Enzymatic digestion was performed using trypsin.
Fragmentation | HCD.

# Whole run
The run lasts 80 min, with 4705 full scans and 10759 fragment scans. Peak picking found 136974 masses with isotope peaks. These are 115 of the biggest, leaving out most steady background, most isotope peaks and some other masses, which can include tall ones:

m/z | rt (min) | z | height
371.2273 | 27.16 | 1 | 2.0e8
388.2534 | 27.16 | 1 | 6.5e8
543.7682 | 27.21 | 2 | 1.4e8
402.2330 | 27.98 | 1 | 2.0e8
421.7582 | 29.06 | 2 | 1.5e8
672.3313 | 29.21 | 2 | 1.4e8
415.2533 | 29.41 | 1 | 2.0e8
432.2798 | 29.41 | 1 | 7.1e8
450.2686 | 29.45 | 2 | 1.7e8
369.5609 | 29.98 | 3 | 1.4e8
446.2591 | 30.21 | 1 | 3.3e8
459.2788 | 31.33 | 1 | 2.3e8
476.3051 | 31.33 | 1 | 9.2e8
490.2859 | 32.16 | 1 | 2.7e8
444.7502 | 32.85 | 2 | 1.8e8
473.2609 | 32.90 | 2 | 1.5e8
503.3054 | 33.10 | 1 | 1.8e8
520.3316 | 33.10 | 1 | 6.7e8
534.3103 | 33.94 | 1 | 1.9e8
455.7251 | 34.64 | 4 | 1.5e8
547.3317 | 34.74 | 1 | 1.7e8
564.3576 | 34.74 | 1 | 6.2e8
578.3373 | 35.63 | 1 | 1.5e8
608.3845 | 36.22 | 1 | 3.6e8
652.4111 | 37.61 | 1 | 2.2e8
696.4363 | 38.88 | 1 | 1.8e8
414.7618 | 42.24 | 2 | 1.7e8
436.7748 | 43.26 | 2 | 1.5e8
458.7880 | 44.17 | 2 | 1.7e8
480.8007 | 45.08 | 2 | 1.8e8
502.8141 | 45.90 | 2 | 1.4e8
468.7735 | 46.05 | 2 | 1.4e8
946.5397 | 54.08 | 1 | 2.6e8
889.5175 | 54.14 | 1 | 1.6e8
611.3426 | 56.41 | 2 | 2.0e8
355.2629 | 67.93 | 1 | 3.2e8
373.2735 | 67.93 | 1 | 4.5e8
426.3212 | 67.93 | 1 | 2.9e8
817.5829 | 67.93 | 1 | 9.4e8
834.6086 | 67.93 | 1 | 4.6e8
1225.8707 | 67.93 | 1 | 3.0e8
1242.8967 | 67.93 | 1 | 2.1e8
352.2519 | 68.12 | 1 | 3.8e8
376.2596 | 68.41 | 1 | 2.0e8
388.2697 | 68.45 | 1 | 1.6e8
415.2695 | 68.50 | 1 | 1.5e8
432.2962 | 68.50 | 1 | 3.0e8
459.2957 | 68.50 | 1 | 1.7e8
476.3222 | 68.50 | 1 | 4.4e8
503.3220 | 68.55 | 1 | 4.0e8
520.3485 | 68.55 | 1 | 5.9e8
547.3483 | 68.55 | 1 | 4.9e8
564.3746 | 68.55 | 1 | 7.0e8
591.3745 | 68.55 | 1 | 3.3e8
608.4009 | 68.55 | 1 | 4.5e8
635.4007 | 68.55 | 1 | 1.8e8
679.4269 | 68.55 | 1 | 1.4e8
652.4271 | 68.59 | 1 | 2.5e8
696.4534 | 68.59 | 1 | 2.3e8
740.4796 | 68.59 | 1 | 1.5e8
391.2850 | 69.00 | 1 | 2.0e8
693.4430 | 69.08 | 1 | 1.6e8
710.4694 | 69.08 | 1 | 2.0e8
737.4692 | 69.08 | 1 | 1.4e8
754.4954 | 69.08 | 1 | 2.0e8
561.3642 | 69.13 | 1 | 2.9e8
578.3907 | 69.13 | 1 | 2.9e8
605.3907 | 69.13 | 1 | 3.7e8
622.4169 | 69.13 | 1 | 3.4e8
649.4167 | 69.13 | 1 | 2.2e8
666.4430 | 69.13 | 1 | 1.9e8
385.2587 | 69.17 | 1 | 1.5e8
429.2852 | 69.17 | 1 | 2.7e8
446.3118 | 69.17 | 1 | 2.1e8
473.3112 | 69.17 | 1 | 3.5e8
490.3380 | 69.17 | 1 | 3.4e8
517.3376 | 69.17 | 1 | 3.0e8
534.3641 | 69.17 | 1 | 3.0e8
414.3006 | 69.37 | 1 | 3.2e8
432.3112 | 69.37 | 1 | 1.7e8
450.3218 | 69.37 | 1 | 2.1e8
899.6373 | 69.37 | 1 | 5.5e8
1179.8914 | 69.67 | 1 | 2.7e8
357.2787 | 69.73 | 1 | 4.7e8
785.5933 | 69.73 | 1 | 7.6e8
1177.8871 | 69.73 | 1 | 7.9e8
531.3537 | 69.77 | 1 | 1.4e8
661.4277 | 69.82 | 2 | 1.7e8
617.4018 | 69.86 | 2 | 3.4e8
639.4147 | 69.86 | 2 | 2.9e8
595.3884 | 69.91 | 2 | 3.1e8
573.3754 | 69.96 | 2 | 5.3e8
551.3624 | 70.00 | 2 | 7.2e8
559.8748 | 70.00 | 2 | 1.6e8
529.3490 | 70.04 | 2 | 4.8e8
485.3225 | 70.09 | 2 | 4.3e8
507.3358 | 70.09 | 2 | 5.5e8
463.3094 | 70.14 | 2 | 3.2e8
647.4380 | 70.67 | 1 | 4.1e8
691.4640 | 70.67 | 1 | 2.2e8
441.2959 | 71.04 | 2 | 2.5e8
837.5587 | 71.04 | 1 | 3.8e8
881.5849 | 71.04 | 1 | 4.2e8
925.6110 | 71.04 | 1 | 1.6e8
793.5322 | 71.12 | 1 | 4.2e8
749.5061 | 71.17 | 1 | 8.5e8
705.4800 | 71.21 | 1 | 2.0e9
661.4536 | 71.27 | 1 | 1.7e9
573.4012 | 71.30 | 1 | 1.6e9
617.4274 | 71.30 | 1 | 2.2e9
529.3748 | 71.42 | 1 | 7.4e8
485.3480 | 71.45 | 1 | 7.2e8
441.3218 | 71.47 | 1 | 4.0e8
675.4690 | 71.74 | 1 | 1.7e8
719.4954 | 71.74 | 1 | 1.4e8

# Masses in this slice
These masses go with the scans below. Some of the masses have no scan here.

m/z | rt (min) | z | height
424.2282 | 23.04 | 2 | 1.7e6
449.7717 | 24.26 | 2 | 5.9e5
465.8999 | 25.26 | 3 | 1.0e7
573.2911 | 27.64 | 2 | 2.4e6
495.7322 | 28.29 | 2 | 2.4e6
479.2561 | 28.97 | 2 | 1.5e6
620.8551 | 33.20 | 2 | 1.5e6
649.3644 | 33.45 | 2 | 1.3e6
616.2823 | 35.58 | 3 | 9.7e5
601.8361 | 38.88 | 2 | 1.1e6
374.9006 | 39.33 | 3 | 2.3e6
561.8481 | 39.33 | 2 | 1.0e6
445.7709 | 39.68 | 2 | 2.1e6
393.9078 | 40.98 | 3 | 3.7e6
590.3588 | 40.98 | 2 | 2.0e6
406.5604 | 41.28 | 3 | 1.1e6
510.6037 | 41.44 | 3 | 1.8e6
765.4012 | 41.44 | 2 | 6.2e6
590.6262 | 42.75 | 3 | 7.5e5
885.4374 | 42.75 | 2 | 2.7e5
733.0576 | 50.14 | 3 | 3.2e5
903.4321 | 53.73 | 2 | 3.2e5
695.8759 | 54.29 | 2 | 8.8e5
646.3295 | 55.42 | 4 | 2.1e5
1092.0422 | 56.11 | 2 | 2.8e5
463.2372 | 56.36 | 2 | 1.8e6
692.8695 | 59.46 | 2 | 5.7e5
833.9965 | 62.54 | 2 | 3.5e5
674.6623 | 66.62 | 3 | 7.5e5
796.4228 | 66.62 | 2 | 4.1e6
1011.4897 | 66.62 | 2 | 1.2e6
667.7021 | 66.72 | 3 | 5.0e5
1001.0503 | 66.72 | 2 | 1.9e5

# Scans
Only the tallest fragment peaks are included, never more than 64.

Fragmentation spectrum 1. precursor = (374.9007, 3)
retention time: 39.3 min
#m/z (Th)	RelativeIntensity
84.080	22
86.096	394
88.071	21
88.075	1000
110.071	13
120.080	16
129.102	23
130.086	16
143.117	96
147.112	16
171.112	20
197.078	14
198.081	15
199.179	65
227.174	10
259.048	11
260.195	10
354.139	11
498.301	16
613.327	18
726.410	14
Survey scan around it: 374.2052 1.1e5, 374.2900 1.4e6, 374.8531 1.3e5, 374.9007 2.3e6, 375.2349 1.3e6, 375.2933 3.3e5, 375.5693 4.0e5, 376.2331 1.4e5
Annotation: y(1) +K at 147.112 | y(2) +L at 260.195 | y(4) +TH at 498.301 | y(5) +D at 613.327 | y(6) +L at 726.410 | b(2) +IL at 227.174 | y(1)-H2O at 129.102 | y(1)-NH3 at 130.086 | a(2) at 199.179 | int. DTH at 354.139 | Imm-K-NH3 at 84.080 | Imm-L/I at 86.096 | Imm-H at 110.071
Rank 1: ILGLLDTHLK - 0.99

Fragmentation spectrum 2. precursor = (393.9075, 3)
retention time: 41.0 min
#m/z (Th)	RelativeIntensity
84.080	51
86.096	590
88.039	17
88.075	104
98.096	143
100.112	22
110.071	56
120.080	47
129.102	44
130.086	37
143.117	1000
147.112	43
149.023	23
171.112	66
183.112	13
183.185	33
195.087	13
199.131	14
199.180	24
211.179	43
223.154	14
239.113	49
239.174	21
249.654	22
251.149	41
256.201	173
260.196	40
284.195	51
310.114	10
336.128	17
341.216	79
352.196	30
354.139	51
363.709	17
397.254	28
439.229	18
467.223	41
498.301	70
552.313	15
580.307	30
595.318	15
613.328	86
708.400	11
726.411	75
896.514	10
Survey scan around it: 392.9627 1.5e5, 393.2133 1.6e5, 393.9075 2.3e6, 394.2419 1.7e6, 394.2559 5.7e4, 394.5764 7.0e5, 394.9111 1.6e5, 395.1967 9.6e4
Against scan 1, the neutral mass is about 57.02 Da heavier. The peaks in common include that scan's y(1), y(2), y(4), y(5) and y(6). Shifted by that mass: scan 1's b(2) to 284.195.
Annotation: y(1) +K at 147.112 | y(2) +L at 260.196 | y(3) +H at 397.254 | y(3)(2+) at 199.131 | y(4) +T at 498.301 | y(4)(2+) at 249.654 | y(5) +D at 613.328 | y(6) +L at 726.411 | y(6)(2+) at 363.709 | y(8) +GL at 896.514 | b(1) +[+57.0215]-I at 171.112 | b(2) +L at 284.195 | b(3) +G at 341.216 | y(1)-H2O at 129.102 | y(1)-NH3 at 130.086 | y(5)-H2O at 595.318 | y(6)-H2O at 708.400 | a(1) at 143.117 | a(2) at 256.201 | int. HL-CO at 223.154 | int. TH at 239.113 | int. HL at 251.149 | int. DTH-H2O at 336.128 | int. THL at 352.196 | int. DTH at 354.139 | int. LDTH at 467.223 | Imm-K-NH3 at 84.080 | Imm-L/I at 86.096 | Imm-D at 88.039 | Imm-H at 110.071
Rank 1: [+57.0215]-ILGLLDTHLK - 0.90

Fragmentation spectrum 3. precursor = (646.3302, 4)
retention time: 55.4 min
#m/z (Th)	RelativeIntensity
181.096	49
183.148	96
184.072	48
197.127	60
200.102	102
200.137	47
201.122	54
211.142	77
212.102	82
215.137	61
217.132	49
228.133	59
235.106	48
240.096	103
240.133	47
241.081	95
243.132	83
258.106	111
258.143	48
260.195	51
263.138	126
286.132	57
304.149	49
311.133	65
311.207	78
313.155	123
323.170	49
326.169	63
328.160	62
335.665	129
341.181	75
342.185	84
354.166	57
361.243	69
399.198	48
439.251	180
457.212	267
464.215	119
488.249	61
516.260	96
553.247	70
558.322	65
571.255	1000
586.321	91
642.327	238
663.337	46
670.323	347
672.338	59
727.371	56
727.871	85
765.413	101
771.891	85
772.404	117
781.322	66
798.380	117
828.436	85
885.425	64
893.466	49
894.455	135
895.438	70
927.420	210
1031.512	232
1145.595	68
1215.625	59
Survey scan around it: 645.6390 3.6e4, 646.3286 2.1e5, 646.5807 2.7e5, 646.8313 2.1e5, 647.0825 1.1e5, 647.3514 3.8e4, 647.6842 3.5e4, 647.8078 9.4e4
Annotation: y(2) +LK at 260.195 | y(3) +T at 361.243 | y(6) +FQE at 765.413 | y(7) +E at 894.455 | y(8) +H at 1031.512 | y(8)(2+) at 516.260 | y(10) +AI at 1215.625 | y(11)(2+) +Q at 672.338 | y(13)(2+) +AQ at 771.891 | y(14)(2+) +L at 828.436 | b(2) +[+57.0215]-RQ at 342.185 | b(3) +D at 457.212 | b(4) +N at 571.255 | b(4)(2+) at 286.132 | b(5) +V at 670.323 | b(5)(2+) at 335.665 | b(6) +Q at 798.380 | b(7) +E at 927.420 | b(7)(2+) at 464.215 | y(11)-H2O(2+) at 663.337 | y(12)-H2O(2+) at 727.371 | y(12)-NH3(2+) at 727.871 | b(4)-H2O at 553.247 | a(5) at 642.327 | int. TL-H2O at 197.127 | int. AQ at 200.102 | int. VQ-CO at 200.137 | int. TL at 215.137 | int. VQ at 228.133 | int. QE-H2O at 240.096 | int. EL at 243.132 | int. QE at 258.106 | int. AQQ at 328.160 | int. AQQA at 399.198
Rank 1: [+57.0215]-RQDNVQELAQQAIHEFQETLK - 0.75

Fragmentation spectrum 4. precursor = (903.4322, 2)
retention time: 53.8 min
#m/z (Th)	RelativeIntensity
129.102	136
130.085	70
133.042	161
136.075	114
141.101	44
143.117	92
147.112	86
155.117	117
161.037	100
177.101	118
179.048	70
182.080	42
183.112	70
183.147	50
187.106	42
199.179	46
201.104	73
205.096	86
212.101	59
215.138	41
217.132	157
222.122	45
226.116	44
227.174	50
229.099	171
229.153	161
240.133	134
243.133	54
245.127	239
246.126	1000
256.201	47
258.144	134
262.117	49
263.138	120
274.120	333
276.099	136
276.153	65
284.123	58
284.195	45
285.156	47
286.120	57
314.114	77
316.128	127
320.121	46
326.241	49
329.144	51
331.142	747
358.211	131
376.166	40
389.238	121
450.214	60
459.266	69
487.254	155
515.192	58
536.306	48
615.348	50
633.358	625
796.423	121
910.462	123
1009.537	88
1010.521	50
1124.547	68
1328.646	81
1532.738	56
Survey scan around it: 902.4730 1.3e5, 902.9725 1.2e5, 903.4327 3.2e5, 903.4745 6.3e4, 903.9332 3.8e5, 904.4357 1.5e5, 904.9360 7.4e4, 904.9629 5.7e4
Annotation: y(1) +K at 147.112 | y(2) +E at 276.153 | y(3) +L at 389.238 | y(4) +F at 536.306 | y(5) +P at 633.358 | y(6) +Y at 796.423 | y(7) +N at 910.462 | y(8) +V at 1009.537 | y(9) +D at 1124.547 | y(11) +GF at 1328.646 | y(13) +GF at 1532.738 | b(2) +C[+57.0215]L at 274.120 | b(3) +G at 331.142 | y(1)-H2O at 129.102 | y(1)-NH3 at 130.085 | y(2)-H2O at 258.144 | y(5)-H2O at 615.348 | a(1) at 133.042 | a(2) at 246.126 | int. GF-CO at 177.101 | int. GF at 205.096 | int. LE-CO at 215.138 | int. PF-CO at 217.132 | int. LE at 243.133 | int. PF at 245.127 | int. GFG at 262.117 | int. GFD at 320.121 | int. DVN at 329.144 | int. PFL at 358.211 | int. PFLE at 487.254 | Imm-Y at 136.075
Rank 1: C[+57.0215]LGFGFDVNYPFLEK - 0.99

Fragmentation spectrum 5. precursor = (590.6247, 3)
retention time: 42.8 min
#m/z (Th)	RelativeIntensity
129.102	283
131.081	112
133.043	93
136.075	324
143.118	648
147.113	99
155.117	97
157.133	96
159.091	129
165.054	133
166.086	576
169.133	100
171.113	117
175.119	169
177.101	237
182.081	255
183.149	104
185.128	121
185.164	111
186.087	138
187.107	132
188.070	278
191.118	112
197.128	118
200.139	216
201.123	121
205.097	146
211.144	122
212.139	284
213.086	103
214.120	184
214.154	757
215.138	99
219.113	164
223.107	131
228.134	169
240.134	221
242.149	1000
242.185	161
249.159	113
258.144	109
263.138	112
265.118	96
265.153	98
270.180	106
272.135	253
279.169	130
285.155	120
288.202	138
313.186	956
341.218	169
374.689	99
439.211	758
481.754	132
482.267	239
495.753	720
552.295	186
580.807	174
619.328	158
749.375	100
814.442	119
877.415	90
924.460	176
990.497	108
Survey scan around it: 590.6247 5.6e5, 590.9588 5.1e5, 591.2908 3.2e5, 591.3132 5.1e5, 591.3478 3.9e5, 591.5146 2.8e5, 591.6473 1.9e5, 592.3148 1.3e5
Annotation: y(1) +F at 166.086 | y(2) +V at 265.153 | b(2) +RD at 272.135 | b(4) +PL at 482.267 | b(5) +H at 619.328 | b(6)(2+) +E at 374.689 | b(7) +E at 877.415 | b(7)(2+) at 439.211 | b(8) +L at 990.497 | b(8)(2+) at 495.753 | b(9)(2+) +L at 552.295 | b(10)(2+) +G at 580.807 | Imm-C(cam) at 133.043
Rank 1: RDPLHEELLGQGC[+57.0215]VF - 0.99

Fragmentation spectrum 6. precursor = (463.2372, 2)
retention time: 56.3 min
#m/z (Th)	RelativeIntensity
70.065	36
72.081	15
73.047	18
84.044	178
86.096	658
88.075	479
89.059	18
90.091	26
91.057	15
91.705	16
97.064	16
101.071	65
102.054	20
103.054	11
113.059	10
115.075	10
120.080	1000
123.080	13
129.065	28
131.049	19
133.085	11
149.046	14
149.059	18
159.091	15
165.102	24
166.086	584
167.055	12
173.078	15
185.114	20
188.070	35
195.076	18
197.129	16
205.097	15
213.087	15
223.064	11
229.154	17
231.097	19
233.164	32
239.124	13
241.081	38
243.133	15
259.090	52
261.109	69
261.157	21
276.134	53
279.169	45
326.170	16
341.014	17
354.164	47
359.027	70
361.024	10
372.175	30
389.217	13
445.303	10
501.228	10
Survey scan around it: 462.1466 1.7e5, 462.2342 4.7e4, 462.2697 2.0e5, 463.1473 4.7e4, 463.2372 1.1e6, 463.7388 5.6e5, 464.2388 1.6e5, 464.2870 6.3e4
Annotation: y(1) +F at 166.086 | y(2) +L at 279.169 | b(2) +EE at 259.090 | b(3) +L at 372.175 | y(3)-H2O at 389.217 | b(2)-H2O at 241.081 | b(3)-H2O at 354.164 | b(4)-H2O at 501.228 | a(1) at 102.054 | a(2) at 231.097 | int. EL at 243.133 | int. FQ at 276.134 | Imm-E-H2O at 84.044 | Imm-L/I at 86.096 | Imm-Q at 101.071 | Imm-F at 120.080
Rank 1: EELFQLF - 0.70

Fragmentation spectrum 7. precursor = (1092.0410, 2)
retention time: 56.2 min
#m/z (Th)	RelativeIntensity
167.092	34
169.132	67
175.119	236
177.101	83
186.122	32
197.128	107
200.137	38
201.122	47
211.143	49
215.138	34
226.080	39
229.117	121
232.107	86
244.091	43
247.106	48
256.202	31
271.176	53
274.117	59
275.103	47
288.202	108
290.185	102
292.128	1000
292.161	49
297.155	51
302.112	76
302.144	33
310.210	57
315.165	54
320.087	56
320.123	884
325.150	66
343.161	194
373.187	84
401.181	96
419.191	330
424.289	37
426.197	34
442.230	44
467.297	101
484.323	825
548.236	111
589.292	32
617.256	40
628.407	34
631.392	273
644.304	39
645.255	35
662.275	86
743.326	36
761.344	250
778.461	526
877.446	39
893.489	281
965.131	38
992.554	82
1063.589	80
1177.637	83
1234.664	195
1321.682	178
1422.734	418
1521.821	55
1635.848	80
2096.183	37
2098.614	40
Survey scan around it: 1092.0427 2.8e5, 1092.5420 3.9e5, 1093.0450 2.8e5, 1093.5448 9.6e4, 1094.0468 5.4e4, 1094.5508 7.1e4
Annotation: y(1) +R at 175.119 | y(2) +L at 288.202 | y(4) +PV at 484.323 | y(5) +F at 631.392 | y(6) +F at 778.461 | y(7) +D at 893.489 | y(8) +V at 992.554 | y(9) +A at 1063.589 | y(10) +N at 1177.637 | y(11) +G at 1234.664 | y(12) +S at 1321.682 | y(13) +T at 1422.734 | y(15) +NV at 1635.848 | b(2) +[+57.0215]-DF at 320.123 | b(3) +V at 419.191 | b(4) +E at 548.236 | b(5) +N at 662.275 | b(6) +V at 761.344 | y(2)-NH3 at 271.176 | y(4)-NH3 at 467.297 | b(2)-H2O at 302.112 | b(3)-H2O at 401.181 | b(5)-NH3 at 645.255 | b(6)-H2O at 743.326 | a(2) at 292.128 | int. PV-CO at 169.132 | int. PV at 197.128 | int. VT at 201.122 | int. EN-H2O at 226.080 | int. VE at 229.117 | int. EN at 244.091 | int. NVT-H2O at 297.155 | int. PVL at 310.210 | int. NVT at 315.165 | int. VEN-H2O at 325.150 | int. VEN at 343.161 | int. VENV at 442.230
Rank 1: [+57.0215]-DFVENVTSGNAVDFFPVLR - 0.60 / D[+57.0215]FVENVTSGNAVDFFPVLR - 0.05
The fragments leave the site open.

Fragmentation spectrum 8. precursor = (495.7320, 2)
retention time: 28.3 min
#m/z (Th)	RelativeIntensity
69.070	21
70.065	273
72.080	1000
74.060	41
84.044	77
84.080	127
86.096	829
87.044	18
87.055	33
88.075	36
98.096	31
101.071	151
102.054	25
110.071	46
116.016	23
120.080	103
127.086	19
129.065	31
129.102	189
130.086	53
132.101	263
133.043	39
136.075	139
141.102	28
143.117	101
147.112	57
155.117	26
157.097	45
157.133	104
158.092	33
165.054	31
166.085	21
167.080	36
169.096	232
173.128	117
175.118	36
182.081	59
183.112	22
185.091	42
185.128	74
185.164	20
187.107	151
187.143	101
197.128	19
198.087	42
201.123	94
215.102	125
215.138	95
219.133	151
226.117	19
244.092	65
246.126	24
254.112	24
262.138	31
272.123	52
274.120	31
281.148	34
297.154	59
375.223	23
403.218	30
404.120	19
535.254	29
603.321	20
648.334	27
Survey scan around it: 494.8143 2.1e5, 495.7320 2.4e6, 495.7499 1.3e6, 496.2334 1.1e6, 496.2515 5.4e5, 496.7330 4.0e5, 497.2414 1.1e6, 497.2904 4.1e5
Annotation: y(1) +L at 132.101 | y(2) +S at 219.133 | y(4) +PS at 403.218 | b(2) +IA at 185.128 | y(2)-H2O at 201.123 | a(2) at 157.133 | int. PSS-H2O at 254.112 | int. PSS at 272.123 | Imm-P at 70.065 | Imm-Q-NH3 at 84.044 | Imm-L/I at 86.096 | Imm-Q at 101.071 | Imm-C(cam) at 133.043
Rank 1: IADQC[+57.0215]PSSL - 0.45

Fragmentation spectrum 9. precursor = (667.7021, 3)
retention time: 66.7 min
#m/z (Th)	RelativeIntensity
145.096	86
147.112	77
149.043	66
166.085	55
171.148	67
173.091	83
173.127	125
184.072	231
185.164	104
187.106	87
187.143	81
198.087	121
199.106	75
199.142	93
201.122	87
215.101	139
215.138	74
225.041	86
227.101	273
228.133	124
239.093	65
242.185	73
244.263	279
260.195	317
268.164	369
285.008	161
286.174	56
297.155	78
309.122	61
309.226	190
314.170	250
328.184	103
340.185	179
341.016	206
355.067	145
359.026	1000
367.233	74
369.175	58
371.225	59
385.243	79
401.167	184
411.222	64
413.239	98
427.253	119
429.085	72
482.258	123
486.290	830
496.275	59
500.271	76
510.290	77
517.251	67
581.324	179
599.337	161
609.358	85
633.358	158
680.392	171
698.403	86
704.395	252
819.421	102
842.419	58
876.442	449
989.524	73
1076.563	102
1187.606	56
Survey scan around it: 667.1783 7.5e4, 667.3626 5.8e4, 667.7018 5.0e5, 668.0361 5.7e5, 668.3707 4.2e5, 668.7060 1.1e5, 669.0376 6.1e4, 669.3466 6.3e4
Annotation: y(1) +K at 147.112 | y(2) +L at 260.195 | y(4) +PE at 486.290 | y(5) +F at 633.358 | y(6) +A at 704.395 | y(7) +D at 819.421 | y(8) +G at 876.442 | y(9) +L at 989.524 | y(10) +S at 1076.563 | b(2) +AT at 173.091 | b(3) +L at 286.174 | b(4) +V at 385.243 | b(5) +D at 500.271 | b(6) +V at 599.337 | b(7) +V at 698.403 | y(2)-H2O at 242.185 | y(3)-H2O at 371.225 | b(3)-H2O at 268.164 | b(4)-H2O at 367.233 | b(5)-H2O at 482.258 | b(6)-H2O at 581.324 | b(7)-H2O at 680.392 | a(2) at 145.096 | int. VV-CO at 171.148 | int. SL-CO at 173.127 | int. VD-CO at 187.106 | int. TL-CO at 187.143 | int. PE-CO at 199.106 | int. VV at 199.142 | int. SL at 201.122 | int. VD at 215.101 | int. TL at 215.138 | int. PE at 227.101 | int. VQ at 228.133 | int. VDV at 314.170 | int. LVD at 328.184 | int. PEL at 340.185 | int. VDVV at 413.239 | int. LVDV at 427.253
Rank 1: ATLVDVVVQSLGDAFPELK - 0.99

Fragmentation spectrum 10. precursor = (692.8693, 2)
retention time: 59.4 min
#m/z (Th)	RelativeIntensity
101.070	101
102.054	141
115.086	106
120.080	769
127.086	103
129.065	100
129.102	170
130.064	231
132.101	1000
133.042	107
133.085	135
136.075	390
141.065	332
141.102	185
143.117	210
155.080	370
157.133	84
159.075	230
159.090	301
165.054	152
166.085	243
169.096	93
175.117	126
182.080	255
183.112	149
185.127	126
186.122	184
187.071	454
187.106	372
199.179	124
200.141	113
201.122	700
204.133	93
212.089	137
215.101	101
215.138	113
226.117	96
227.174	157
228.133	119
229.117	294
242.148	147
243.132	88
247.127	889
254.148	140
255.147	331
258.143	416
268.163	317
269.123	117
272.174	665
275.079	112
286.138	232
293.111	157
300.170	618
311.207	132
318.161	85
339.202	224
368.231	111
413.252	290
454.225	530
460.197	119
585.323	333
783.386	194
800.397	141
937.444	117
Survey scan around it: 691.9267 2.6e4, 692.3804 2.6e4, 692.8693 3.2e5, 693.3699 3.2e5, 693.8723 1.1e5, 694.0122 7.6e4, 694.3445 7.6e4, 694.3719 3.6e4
Annotation: y(1) +L at 132.101 | y(2) +D at 247.127 | y(3) +A at 318.161 | y(6) +PGL at 585.323 | b(2) +WL at 300.170 | b(3) +L at 413.252 | b(6) +LC[+57.0215]N at 800.397 | y(2)-H2O at 229.117 | b(6)-NH3 at 783.386 | b(8)-NH3 at 937.444 | a(2) at 272.174 | int. GLA at 242.148 | int. PGL at 268.163 | int. NPG at 269.123 | int. PGLA at 339.202 | int. PGLAD at 454.225 | Imm-C(cam) at 133.042 | Imm-W at 159.090
Rank 1: WLLLC[+57.0215]NPGLADL - 0.99

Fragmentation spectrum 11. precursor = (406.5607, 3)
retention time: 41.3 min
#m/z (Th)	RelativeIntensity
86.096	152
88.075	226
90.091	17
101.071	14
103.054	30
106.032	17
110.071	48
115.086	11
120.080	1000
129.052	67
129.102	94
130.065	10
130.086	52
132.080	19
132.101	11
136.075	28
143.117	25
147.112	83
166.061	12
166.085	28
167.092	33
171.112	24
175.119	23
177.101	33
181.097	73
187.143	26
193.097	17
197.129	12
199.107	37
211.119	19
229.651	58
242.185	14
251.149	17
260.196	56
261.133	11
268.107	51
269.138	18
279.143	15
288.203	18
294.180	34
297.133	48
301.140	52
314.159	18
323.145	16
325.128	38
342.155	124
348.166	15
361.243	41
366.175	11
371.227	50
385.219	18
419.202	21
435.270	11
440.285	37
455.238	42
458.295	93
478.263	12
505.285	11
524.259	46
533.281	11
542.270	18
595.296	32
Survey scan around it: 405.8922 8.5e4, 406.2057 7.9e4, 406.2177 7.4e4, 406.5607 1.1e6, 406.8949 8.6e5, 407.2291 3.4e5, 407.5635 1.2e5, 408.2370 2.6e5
Annotation: y(1) +K at 147.112 | y(2) +L at 260.196 | y(3) +T at 361.243 | y(4) +P at 458.295 | y(4)(2+) at 229.651 | b(2) +[+57.0215]-FH at 342.155 | b(3) +I at 455.238 | b(4) +S at 542.270 | y(1)-H2O at 129.102 | y(1)-NH3 at 130.086 | y(2)-H2O at 242.185 | y(4)-H2O at 440.285 | y(5)-H2O(2+) at 294.180 | b(4)-H2O at 524.259 | b(5)-H2O at 595.296 | a(1) at 177.101 | a(2) at 314.159 | int. PT-CO at 171.112 | int. PT-H2O at 181.097 | int. PT at 199.107 | int. HI at 251.149 | Imm-L/I at 86.096 | Imm-H at 110.071 | Imm-F at 120.080
Rank 1: [+57.0215]-FHISAFPTLK - 0.55 / FH[+57.0215]ISAFPTLK - 0.20
The fragments leave the site open.

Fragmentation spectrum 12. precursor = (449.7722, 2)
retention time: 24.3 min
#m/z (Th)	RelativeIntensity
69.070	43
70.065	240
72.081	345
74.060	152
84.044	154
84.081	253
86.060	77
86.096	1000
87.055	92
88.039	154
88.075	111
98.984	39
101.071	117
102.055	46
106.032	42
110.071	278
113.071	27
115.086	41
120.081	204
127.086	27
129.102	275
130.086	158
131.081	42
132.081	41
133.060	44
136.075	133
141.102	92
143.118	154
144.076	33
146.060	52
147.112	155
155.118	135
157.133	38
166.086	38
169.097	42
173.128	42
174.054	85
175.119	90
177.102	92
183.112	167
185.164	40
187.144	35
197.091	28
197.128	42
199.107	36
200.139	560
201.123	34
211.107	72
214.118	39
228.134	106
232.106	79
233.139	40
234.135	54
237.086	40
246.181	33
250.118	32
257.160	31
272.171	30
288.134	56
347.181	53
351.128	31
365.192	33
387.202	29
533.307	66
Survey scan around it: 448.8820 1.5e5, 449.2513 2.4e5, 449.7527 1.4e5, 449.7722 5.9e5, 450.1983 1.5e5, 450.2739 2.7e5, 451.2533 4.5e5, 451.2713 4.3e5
Annotation: none made
Rank 1: not identified

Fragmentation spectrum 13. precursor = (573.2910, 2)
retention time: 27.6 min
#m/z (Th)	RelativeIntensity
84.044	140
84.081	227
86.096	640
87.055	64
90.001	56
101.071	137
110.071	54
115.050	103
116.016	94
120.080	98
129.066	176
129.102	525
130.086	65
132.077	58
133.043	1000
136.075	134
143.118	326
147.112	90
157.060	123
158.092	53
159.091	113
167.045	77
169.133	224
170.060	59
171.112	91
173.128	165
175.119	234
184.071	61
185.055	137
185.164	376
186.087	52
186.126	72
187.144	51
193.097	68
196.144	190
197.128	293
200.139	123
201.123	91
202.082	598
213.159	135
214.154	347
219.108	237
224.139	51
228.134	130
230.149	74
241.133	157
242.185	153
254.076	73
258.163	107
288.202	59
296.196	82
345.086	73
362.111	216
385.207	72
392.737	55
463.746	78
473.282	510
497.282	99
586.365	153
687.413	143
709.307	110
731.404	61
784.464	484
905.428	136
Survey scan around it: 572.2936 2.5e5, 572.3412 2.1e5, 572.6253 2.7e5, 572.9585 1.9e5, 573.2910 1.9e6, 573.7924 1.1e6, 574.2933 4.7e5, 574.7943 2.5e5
Annotation: y(1) +R at 175.119 | y(2) +I at 288.202 | y(4) +GQ at 473.282 | y(5) +I at 586.365 | y(6) +T at 687.413 | y(7) +P at 784.464 | y(7)(2+) at 392.737 | b(2) +SN at 202.082 | b(3) +C[+57.0215] at 362.111 | y(1)-NH3 at 158.092 | y(8)-H2O(2+) at 463.746 | b(2)-H2O at 184.071 | b(2)-NH3 at 185.055 | b(3)-NH3 at 345.086 | Imm-Q-NH3 at 84.044 | Imm-L/I at 86.096 | Imm-N at 87.055 | Imm-Q at 101.071 | Imm-C(cam) at 133.043
Rank 1: SNC[+57.0215]PTIGQIR - 0.99

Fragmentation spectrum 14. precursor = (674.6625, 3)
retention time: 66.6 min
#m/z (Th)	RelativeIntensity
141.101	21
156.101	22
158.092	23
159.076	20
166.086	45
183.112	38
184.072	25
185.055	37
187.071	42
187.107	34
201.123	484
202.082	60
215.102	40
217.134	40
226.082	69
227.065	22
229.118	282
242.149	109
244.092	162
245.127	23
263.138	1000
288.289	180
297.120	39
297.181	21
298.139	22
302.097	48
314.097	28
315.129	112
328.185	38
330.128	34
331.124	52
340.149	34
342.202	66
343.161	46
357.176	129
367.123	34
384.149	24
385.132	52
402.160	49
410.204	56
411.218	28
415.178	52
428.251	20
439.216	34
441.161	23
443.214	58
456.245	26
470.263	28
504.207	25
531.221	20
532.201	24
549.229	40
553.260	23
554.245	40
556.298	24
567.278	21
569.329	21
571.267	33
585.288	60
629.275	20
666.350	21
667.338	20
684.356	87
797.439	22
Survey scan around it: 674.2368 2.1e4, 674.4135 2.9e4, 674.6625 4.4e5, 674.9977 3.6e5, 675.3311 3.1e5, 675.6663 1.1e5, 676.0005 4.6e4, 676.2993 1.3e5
Annotation: y(1) +F at 166.086 | y(2) +P at 263.138 | y(3) +F at 410.204 | b(2) +DI at 229.118 | b(3) +L at 342.202 | b(4) +Q at 470.263 | b(5) +D at 585.288 | b(6) +V at 684.356 | b(7) +L at 797.439 | y(2)-H2O at 245.127 | b(5)-H2O at 567.278 | b(6)-H2O at 666.350 | a(2) at 201.123 | int. DA-CO at 159.076 | int. SN-H2O at 184.072 | int. DA at 187.071 | int. DV-CO at 187.107 | int. SN at 202.082 | int. DV at 215.102 | int. LQ at 242.149 | int. QD at 244.092 | int. NEA-H2O at 297.120 | int. DAD at 302.097 | int. NEA at 315.129 | int. DVL at 328.185 | int. SNE at 331.124 | int. QDV at 343.161 | int. LQD at 357.176 | int. SNEA at 402.160 | int. LDAD at 415.178 | int. DVLD at 443.214 | int. LQDV at 456.245
Rank 1: DILQDVLDADLSNEAFPF - 0.99

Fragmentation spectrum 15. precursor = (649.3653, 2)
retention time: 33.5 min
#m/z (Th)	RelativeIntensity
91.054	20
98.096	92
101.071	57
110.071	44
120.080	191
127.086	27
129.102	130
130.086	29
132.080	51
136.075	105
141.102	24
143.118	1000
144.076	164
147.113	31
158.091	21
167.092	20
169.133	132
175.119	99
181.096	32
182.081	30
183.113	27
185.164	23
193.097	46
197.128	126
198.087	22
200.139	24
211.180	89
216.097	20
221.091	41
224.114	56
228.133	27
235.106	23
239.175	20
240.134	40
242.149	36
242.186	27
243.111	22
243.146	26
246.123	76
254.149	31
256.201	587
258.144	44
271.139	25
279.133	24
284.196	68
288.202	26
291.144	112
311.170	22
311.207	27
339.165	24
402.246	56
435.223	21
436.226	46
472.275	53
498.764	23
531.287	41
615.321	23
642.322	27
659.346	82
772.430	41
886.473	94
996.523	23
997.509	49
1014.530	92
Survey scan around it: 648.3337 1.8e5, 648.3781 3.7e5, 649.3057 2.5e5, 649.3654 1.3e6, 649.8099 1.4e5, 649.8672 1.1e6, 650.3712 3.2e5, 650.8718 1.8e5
Annotation: y(1) +R at 175.119 | y(2) +I at 288.202 | y(3) +N at 402.246 | y(4) +E at 531.287 | y(5) +Q at 659.346 | y(6) +I at 772.430 | y(7) +N at 886.473 | y(8) +Q at 1014.530 | b(2) +[+57.0215]-LL at 284.196 | y(1)-NH3 at 158.091 | y(5)-NH3 at 642.322 | y(7)-NH3(2+) at 435.223 | y(8)-H2O at 996.523 | y(8)-NH3 at 997.509 | y(8)-H2O(2+) at 498.764 | a(1) at 143.118 | a(2) at 256.201 | int. NI-CO at 200.139 | int. NI at 228.133 | int. LQ at 242.149 | int. QN at 243.111 | Imm-Q at 101.071
Rank 1: [+57.0215]-LLQNIQENIR - 0.70

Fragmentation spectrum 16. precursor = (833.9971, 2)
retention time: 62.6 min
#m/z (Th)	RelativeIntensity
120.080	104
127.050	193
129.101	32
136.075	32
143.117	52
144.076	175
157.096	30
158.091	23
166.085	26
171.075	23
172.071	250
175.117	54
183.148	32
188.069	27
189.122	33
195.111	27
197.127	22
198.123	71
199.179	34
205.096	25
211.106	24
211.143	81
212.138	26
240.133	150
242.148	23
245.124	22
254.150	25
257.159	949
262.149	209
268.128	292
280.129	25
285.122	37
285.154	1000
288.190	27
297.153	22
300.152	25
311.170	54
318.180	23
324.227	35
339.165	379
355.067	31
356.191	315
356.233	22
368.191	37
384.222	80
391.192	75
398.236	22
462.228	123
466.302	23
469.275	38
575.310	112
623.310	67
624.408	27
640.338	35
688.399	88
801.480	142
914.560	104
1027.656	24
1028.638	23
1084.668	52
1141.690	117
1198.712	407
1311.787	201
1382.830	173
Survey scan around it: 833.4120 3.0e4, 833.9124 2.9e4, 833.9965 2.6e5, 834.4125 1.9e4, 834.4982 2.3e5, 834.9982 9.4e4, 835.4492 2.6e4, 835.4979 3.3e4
Annotation: y(1) +R at 175.117 | y(2) +S at 262.149 | y(3) +E at 391.192 | y(4) +A at 462.228 | y(5) +L at 575.310 | y(6) +L at 688.399 | y(7) +L at 801.480 | y(8) +L at 914.560 | y(9) +L at 1027.656 | y(10) +G at 1084.668 | y(11) +G at 1141.690 | y(12) +G at 1198.712 | y(13) +L at 1311.787 | y(14) +A at 1382.830 | b(1) +[+57.0215]-N at 172.071 | b(2) +L at 285.154 | b(3) +A at 356.191 | b(4) +L at 469.275 | b(7) +GGG at 640.338 | y(1)-NH3 at 158.091 | y(2)-NH3 at 245.124 | b(2)-NH3 at 268.128 | b(3)-NH3 at 339.165 | b(7)-NH3 at 623.310 | a(1) at 144.076 | a(2) at 257.159 | int. ALG at 242.148
Rank 1: [+57.0215]-NLALGGGLLLLLAESR - 0.75

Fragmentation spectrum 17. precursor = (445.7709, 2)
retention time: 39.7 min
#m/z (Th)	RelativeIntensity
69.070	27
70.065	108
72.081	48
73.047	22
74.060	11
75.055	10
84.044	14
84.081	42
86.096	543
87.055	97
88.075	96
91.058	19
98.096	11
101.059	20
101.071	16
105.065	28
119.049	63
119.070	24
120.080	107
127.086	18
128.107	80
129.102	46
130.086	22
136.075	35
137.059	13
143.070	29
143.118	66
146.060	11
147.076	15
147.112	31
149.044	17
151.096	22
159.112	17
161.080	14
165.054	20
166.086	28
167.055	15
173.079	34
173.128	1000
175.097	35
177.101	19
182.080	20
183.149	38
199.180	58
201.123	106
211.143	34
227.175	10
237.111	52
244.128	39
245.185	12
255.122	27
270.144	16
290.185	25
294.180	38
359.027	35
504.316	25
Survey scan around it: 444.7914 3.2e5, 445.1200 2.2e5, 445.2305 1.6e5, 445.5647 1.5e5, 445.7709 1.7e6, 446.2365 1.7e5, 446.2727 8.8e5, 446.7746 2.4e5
Annotation: none made
Rank 1: unidentified

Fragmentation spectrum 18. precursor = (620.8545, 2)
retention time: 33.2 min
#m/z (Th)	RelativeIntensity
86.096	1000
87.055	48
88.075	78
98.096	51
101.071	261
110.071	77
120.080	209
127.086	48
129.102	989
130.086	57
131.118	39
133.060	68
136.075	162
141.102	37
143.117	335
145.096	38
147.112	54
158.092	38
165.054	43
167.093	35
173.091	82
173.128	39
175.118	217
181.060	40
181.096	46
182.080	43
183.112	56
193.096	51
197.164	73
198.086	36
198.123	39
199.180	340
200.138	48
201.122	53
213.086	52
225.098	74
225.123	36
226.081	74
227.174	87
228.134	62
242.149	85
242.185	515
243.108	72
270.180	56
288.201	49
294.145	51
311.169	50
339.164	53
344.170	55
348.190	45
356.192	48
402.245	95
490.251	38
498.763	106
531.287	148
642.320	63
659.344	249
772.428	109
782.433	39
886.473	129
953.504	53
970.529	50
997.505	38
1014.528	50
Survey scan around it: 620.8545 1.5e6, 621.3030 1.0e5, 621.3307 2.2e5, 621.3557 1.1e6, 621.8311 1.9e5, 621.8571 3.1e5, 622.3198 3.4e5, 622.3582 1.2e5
Annotation: y(1) +R at 175.118 | y(2) +I at 288.201 | y(3) +N at 402.245 | y(4) +E at 531.287 | y(5) +Q at 659.344 | y(6) +I at 772.428 | y(7) +N at 886.473 | y(8) +Q at 1014.528 | b(2) +LL at 227.174 | b(8) at 953.504 | y(1)-NH3 at 158.092 | y(5)-NH3 at 642.320 | y(8)-NH3 at 997.505 | y(8)-H2O(2+) at 498.763 | a(2) at 199.180 | int. LQN at 356.192 | Imm-L/I at 86.096 | Imm-N at 87.055 | Imm-Q at 101.071
Rank 1: LLQNIQENIR - 0.99

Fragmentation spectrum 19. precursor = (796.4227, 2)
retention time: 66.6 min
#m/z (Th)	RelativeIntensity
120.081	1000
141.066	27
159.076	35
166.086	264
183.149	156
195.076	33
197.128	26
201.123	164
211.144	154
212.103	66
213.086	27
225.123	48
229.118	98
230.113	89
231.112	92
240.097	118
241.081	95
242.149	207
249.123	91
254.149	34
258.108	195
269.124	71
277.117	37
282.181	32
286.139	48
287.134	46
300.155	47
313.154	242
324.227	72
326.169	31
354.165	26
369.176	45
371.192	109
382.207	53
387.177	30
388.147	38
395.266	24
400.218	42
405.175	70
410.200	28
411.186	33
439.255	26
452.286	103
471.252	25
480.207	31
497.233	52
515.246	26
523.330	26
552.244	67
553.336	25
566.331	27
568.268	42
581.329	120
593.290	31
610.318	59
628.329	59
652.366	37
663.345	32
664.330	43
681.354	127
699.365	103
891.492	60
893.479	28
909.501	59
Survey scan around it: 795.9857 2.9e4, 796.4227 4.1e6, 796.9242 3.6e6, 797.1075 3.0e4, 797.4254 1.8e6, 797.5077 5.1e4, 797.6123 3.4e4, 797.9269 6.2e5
Annotation: y(1) +F at 166.086 | y(2) +F at 313.154 | y(7) at 893.479 | b(2) +DL at 229.118 | b(3) +G at 286.139 | b(5) +TQ at 515.246 | b(6) +L at 628.329 | b(7) +A at 699.365 | b(9) +PI at 909.501 | y(4)-H2O at 552.244 | b(4)-H2O at 369.176 | b(5)-H2O at 497.233 | b(6)-H2O at 610.318 | b(7)-H2O at 681.354 | b(9)-H2O at 891.492 | a(2) at 201.123 | int. GT-H2O at 141.066 | int. GT at 159.076 | int. PI-CO at 183.149 | int. PI at 211.144 | int. TQ-H2O at 212.103 | int. TQ at 230.113 | int. QE-H2O at 240.097 | int. QL at 242.149 | int. EF-CO at 249.123 | int. QE at 258.108 | int. GTQ-H2O at 269.124 | int. EF at 277.117 | int. LAP at 282.181 | int. GTQ at 287.134 | int. PII at 324.227 | int. IQE at 371.192 | int. LAPI at 395.266 | int. LGTQ at 400.218 | int. QEF at 405.175 | int. PIIQ at 452.286 | int. PIIQE at 581.329 | Imm-F at 120.081
Rank 1: DLGTQLAPIIQEFF - 0.99

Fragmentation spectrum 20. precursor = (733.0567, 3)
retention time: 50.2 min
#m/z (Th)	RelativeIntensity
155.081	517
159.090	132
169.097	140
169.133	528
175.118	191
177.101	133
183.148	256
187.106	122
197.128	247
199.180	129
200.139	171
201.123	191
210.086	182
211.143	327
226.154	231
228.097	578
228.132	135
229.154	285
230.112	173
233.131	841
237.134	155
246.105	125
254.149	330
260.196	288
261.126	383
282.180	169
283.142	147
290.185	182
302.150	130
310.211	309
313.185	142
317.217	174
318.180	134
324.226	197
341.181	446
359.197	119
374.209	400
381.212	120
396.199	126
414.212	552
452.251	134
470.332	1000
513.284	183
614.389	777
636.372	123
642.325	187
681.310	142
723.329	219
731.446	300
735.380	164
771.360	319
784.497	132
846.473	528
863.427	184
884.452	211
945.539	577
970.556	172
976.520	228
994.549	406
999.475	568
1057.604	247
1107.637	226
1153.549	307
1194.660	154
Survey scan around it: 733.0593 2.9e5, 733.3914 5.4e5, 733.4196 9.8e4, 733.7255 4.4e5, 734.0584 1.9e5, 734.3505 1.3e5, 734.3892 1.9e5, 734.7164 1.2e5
Annotation: y(2) +LK at 260.196 | y(4) +PL at 470.332 | y(6) +NF at 731.446 | y(7) +D at 846.473 | y(8) +V at 945.539 | b(3) +LYH at 414.212 | b(4) +V at 513.284 | b(5) +E at 642.325 | b(6) +E at 771.360 | b(7) +L at 884.452 | b(8) +D at 999.475 | b(10) +PG at 1153.549 | b(3)-H2O at 396.199 | int. PGV at 254.149 | int. PLL at 324.226
Rank 1: LYHVEELDPGVVDNFPLLK - 0.99

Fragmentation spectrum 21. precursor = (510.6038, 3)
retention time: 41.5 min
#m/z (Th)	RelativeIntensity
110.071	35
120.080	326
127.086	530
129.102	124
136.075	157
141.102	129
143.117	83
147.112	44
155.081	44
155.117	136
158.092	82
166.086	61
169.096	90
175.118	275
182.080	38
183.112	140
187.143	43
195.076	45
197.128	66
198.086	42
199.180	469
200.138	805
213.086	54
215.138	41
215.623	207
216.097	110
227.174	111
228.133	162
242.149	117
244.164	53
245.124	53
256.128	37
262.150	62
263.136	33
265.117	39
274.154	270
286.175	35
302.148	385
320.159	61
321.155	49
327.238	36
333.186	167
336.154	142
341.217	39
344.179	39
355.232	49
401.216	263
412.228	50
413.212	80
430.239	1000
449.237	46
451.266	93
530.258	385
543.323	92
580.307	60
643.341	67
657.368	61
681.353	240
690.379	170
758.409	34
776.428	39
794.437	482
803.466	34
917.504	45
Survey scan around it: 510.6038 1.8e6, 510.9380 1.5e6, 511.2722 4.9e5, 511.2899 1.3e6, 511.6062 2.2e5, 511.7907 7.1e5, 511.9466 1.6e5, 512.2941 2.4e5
Annotation: y(1) +R at 175.118 | y(2) +S at 262.150 | y(3) +A at 333.186 | y(4) +P at 430.239 | y(4)(2+) at 215.623 | y(5) +L at 543.323 | y(6) +N at 657.368 | y(7) +T at 758.409 | b(1) +[+57.0215]-P at 155.081 | b(2) +F at 302.148 | b(3) +V at 401.216 | b(4) +E at 530.258 | b(5) +L at 643.341 | y(1)-NH3 at 158.092 | y(2)-NH3 at 245.124 | y(4)-H2O at 412.228 | y(4)-NH3 at 413.212 | a(1) at 127.086 | a(2) at 274.154 | int. PA-CO at 141.102 | int. PA at 169.096 | int. TN-H2O at 198.086 | int. NL-CO at 200.138 | int. TN at 216.097 | int. NL at 228.133 | int. PAS at 256.128 | int. LET at 344.179 | Imm-F at 120.080
Rank 1: [+57.0215]-PFVELETNLPASR - 0.90

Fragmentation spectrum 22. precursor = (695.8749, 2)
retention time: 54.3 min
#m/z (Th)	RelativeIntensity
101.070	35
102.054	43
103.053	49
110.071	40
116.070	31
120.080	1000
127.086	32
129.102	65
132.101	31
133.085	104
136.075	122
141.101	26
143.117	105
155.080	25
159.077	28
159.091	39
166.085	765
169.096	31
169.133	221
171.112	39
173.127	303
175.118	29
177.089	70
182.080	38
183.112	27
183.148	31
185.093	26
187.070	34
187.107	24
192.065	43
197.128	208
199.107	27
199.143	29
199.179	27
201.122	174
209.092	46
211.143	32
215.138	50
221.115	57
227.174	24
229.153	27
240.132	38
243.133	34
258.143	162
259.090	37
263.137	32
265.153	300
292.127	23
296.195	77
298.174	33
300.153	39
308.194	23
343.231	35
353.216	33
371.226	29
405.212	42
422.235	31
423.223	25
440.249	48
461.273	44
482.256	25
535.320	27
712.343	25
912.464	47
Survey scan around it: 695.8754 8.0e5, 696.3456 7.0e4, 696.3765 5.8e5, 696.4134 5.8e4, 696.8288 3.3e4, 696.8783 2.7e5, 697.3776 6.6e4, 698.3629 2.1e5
Annotation: y(1) +F at 166.085 | y(2) +V at 265.153 | y(4) +PV at 461.273 | b(2) +SL at 201.122 | b(3) +G at 258.143 | b(4) +L at 371.226 | b(2)-H2O at 183.112 | b(3)-H2O at 240.132 | b(4)-H2O at 353.216 | b(5)-H2O at 440.249 | b(9)-H2O at 912.464 | a(2) at 173.127 | a(4) at 343.231 | int. LG-CO at 143.117 | int. PV-CO at 169.133 | int. LG at 171.112 | int. PV at 197.128 | int. TP at 199.107 | int. VV at 199.143 | int. LE-CO at 215.138 | int. LE at 243.133 | int. EE at 259.090 | int. PVV at 296.195 | int. TPV at 298.174 | Imm-E at 102.054 | Imm-F at 120.080
Rank 1: SLGLSLEETPVVF - 0.99

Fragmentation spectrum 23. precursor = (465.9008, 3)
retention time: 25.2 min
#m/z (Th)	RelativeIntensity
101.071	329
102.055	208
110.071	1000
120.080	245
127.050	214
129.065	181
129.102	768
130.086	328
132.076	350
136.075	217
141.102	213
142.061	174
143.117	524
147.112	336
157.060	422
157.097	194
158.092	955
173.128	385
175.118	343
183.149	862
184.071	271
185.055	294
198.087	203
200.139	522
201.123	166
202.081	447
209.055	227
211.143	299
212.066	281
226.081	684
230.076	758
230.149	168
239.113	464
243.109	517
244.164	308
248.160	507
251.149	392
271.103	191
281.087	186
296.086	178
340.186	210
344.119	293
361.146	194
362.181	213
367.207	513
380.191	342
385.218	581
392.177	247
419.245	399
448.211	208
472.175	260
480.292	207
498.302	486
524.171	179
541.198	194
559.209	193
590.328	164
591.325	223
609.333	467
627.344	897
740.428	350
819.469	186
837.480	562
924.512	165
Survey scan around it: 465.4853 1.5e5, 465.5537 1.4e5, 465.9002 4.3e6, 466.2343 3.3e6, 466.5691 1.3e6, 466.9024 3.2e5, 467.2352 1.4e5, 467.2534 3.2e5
Annotation: y(1) +K at 147.112 | y(2) +T at 248.160 | y(3) +H at 385.218 | y(4) +L at 498.302 | y(5) +E at 627.344 | y(6) +I at 740.428 | y(7) +P at 837.480 | y(7)(2+) at 419.245 | y(8) +S at 924.512 | b(2) +[+57.0215]-GD at 230.076 | b(3) +N at 344.119 | b(4) +Q at 472.175 | b(5) +S at 559.209 | y(1)-H2O at 129.102 | y(1)-NH3 at 130.086 | y(2)-H2O at 230.149 | y(3)-H2O at 367.207 | y(4)-H2O at 480.292 | y(5)-H2O at 609.333 | y(7)-H2O at 819.469 | b(2)-H2O at 212.066 | b(5)-H2O at 541.198 | a(2) at 202.081 | int. PI-CO at 183.149 | int. PI at 211.143 | int. HT at 239.113 | int. NQ at 243.109 | int. LH at 251.149 | int. PIE at 340.186 | int. ELH-H2O at 362.181 | int. ELH at 380.191 | int. PIELH at 590.328 | Imm-Q at 101.071 | Imm-E at 102.055 | Imm-H at 110.071
Rank 1: [+57.0215]-GDNQSPIELHTK - 0.70

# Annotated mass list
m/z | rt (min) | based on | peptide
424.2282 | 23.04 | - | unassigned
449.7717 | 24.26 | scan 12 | unassigned
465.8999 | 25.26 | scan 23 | [+57.0215]-GDNQSPIELHTK (uncertain)
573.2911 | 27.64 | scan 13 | SNC[+57.0215]PTIGQIR
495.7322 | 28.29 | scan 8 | IADQC[+57.0215]PSSL (only a guess)
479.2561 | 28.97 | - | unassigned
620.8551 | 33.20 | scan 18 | LLQNIQENIR
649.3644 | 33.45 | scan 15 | [+57.0215]-LLQNIQENIR (uncertain)
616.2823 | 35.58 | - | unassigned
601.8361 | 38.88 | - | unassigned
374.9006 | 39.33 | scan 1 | ILGLLDTHLK
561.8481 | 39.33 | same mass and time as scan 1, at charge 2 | ILGLLDTHLK
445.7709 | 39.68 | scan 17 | unassigned
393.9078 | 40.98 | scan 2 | [+57.0215]-ILGLLDTHLK
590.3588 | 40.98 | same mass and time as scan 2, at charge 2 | [+57.0215]-ILGLLDTHLK
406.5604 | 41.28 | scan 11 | [+57.0215]-FHISAFPTLK (uncertain)
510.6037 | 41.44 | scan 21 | [+57.0215]-PFVELETNLPASR
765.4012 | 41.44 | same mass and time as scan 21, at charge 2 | [+57.0215]-PFVELETNLPASR
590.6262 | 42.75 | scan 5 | RDPLHEELLGQGC[+57.0215]VF
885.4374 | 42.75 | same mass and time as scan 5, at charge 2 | RDPLHEELLGQGC[+57.0215]VF
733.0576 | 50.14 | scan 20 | LYHVEELDPGVVDNFPLLK
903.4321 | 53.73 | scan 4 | C[+57.0215]LGFGFDVNYPFLEK
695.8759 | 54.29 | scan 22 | SLGLSLEETPVVF
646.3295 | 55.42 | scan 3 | [+57.0215]-RQDNVQELAQQAIHEFQETLK (uncertain)
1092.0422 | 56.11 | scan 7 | [+57.0215]-DFVENVTSGNAVDFFPVLR (uncertain)
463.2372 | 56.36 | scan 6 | EELFQLF (uncertain)
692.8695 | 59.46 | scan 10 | WLLLC[+57.0215]NPGLADL
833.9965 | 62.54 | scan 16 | [+57.0215]-NLALGGGLLLLLAESR (uncertain)
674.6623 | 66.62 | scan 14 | DILQDVLDADLSNEAFPF
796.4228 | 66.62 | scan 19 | DLGTQLAPIIQEFF
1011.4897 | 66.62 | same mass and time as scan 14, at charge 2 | DILQDVLDADLSNEAFPF
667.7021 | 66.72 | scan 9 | ATLVDVVVQSLGDAFPELK
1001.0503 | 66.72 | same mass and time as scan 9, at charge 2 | ATLVDVVVQSLGDAFPELK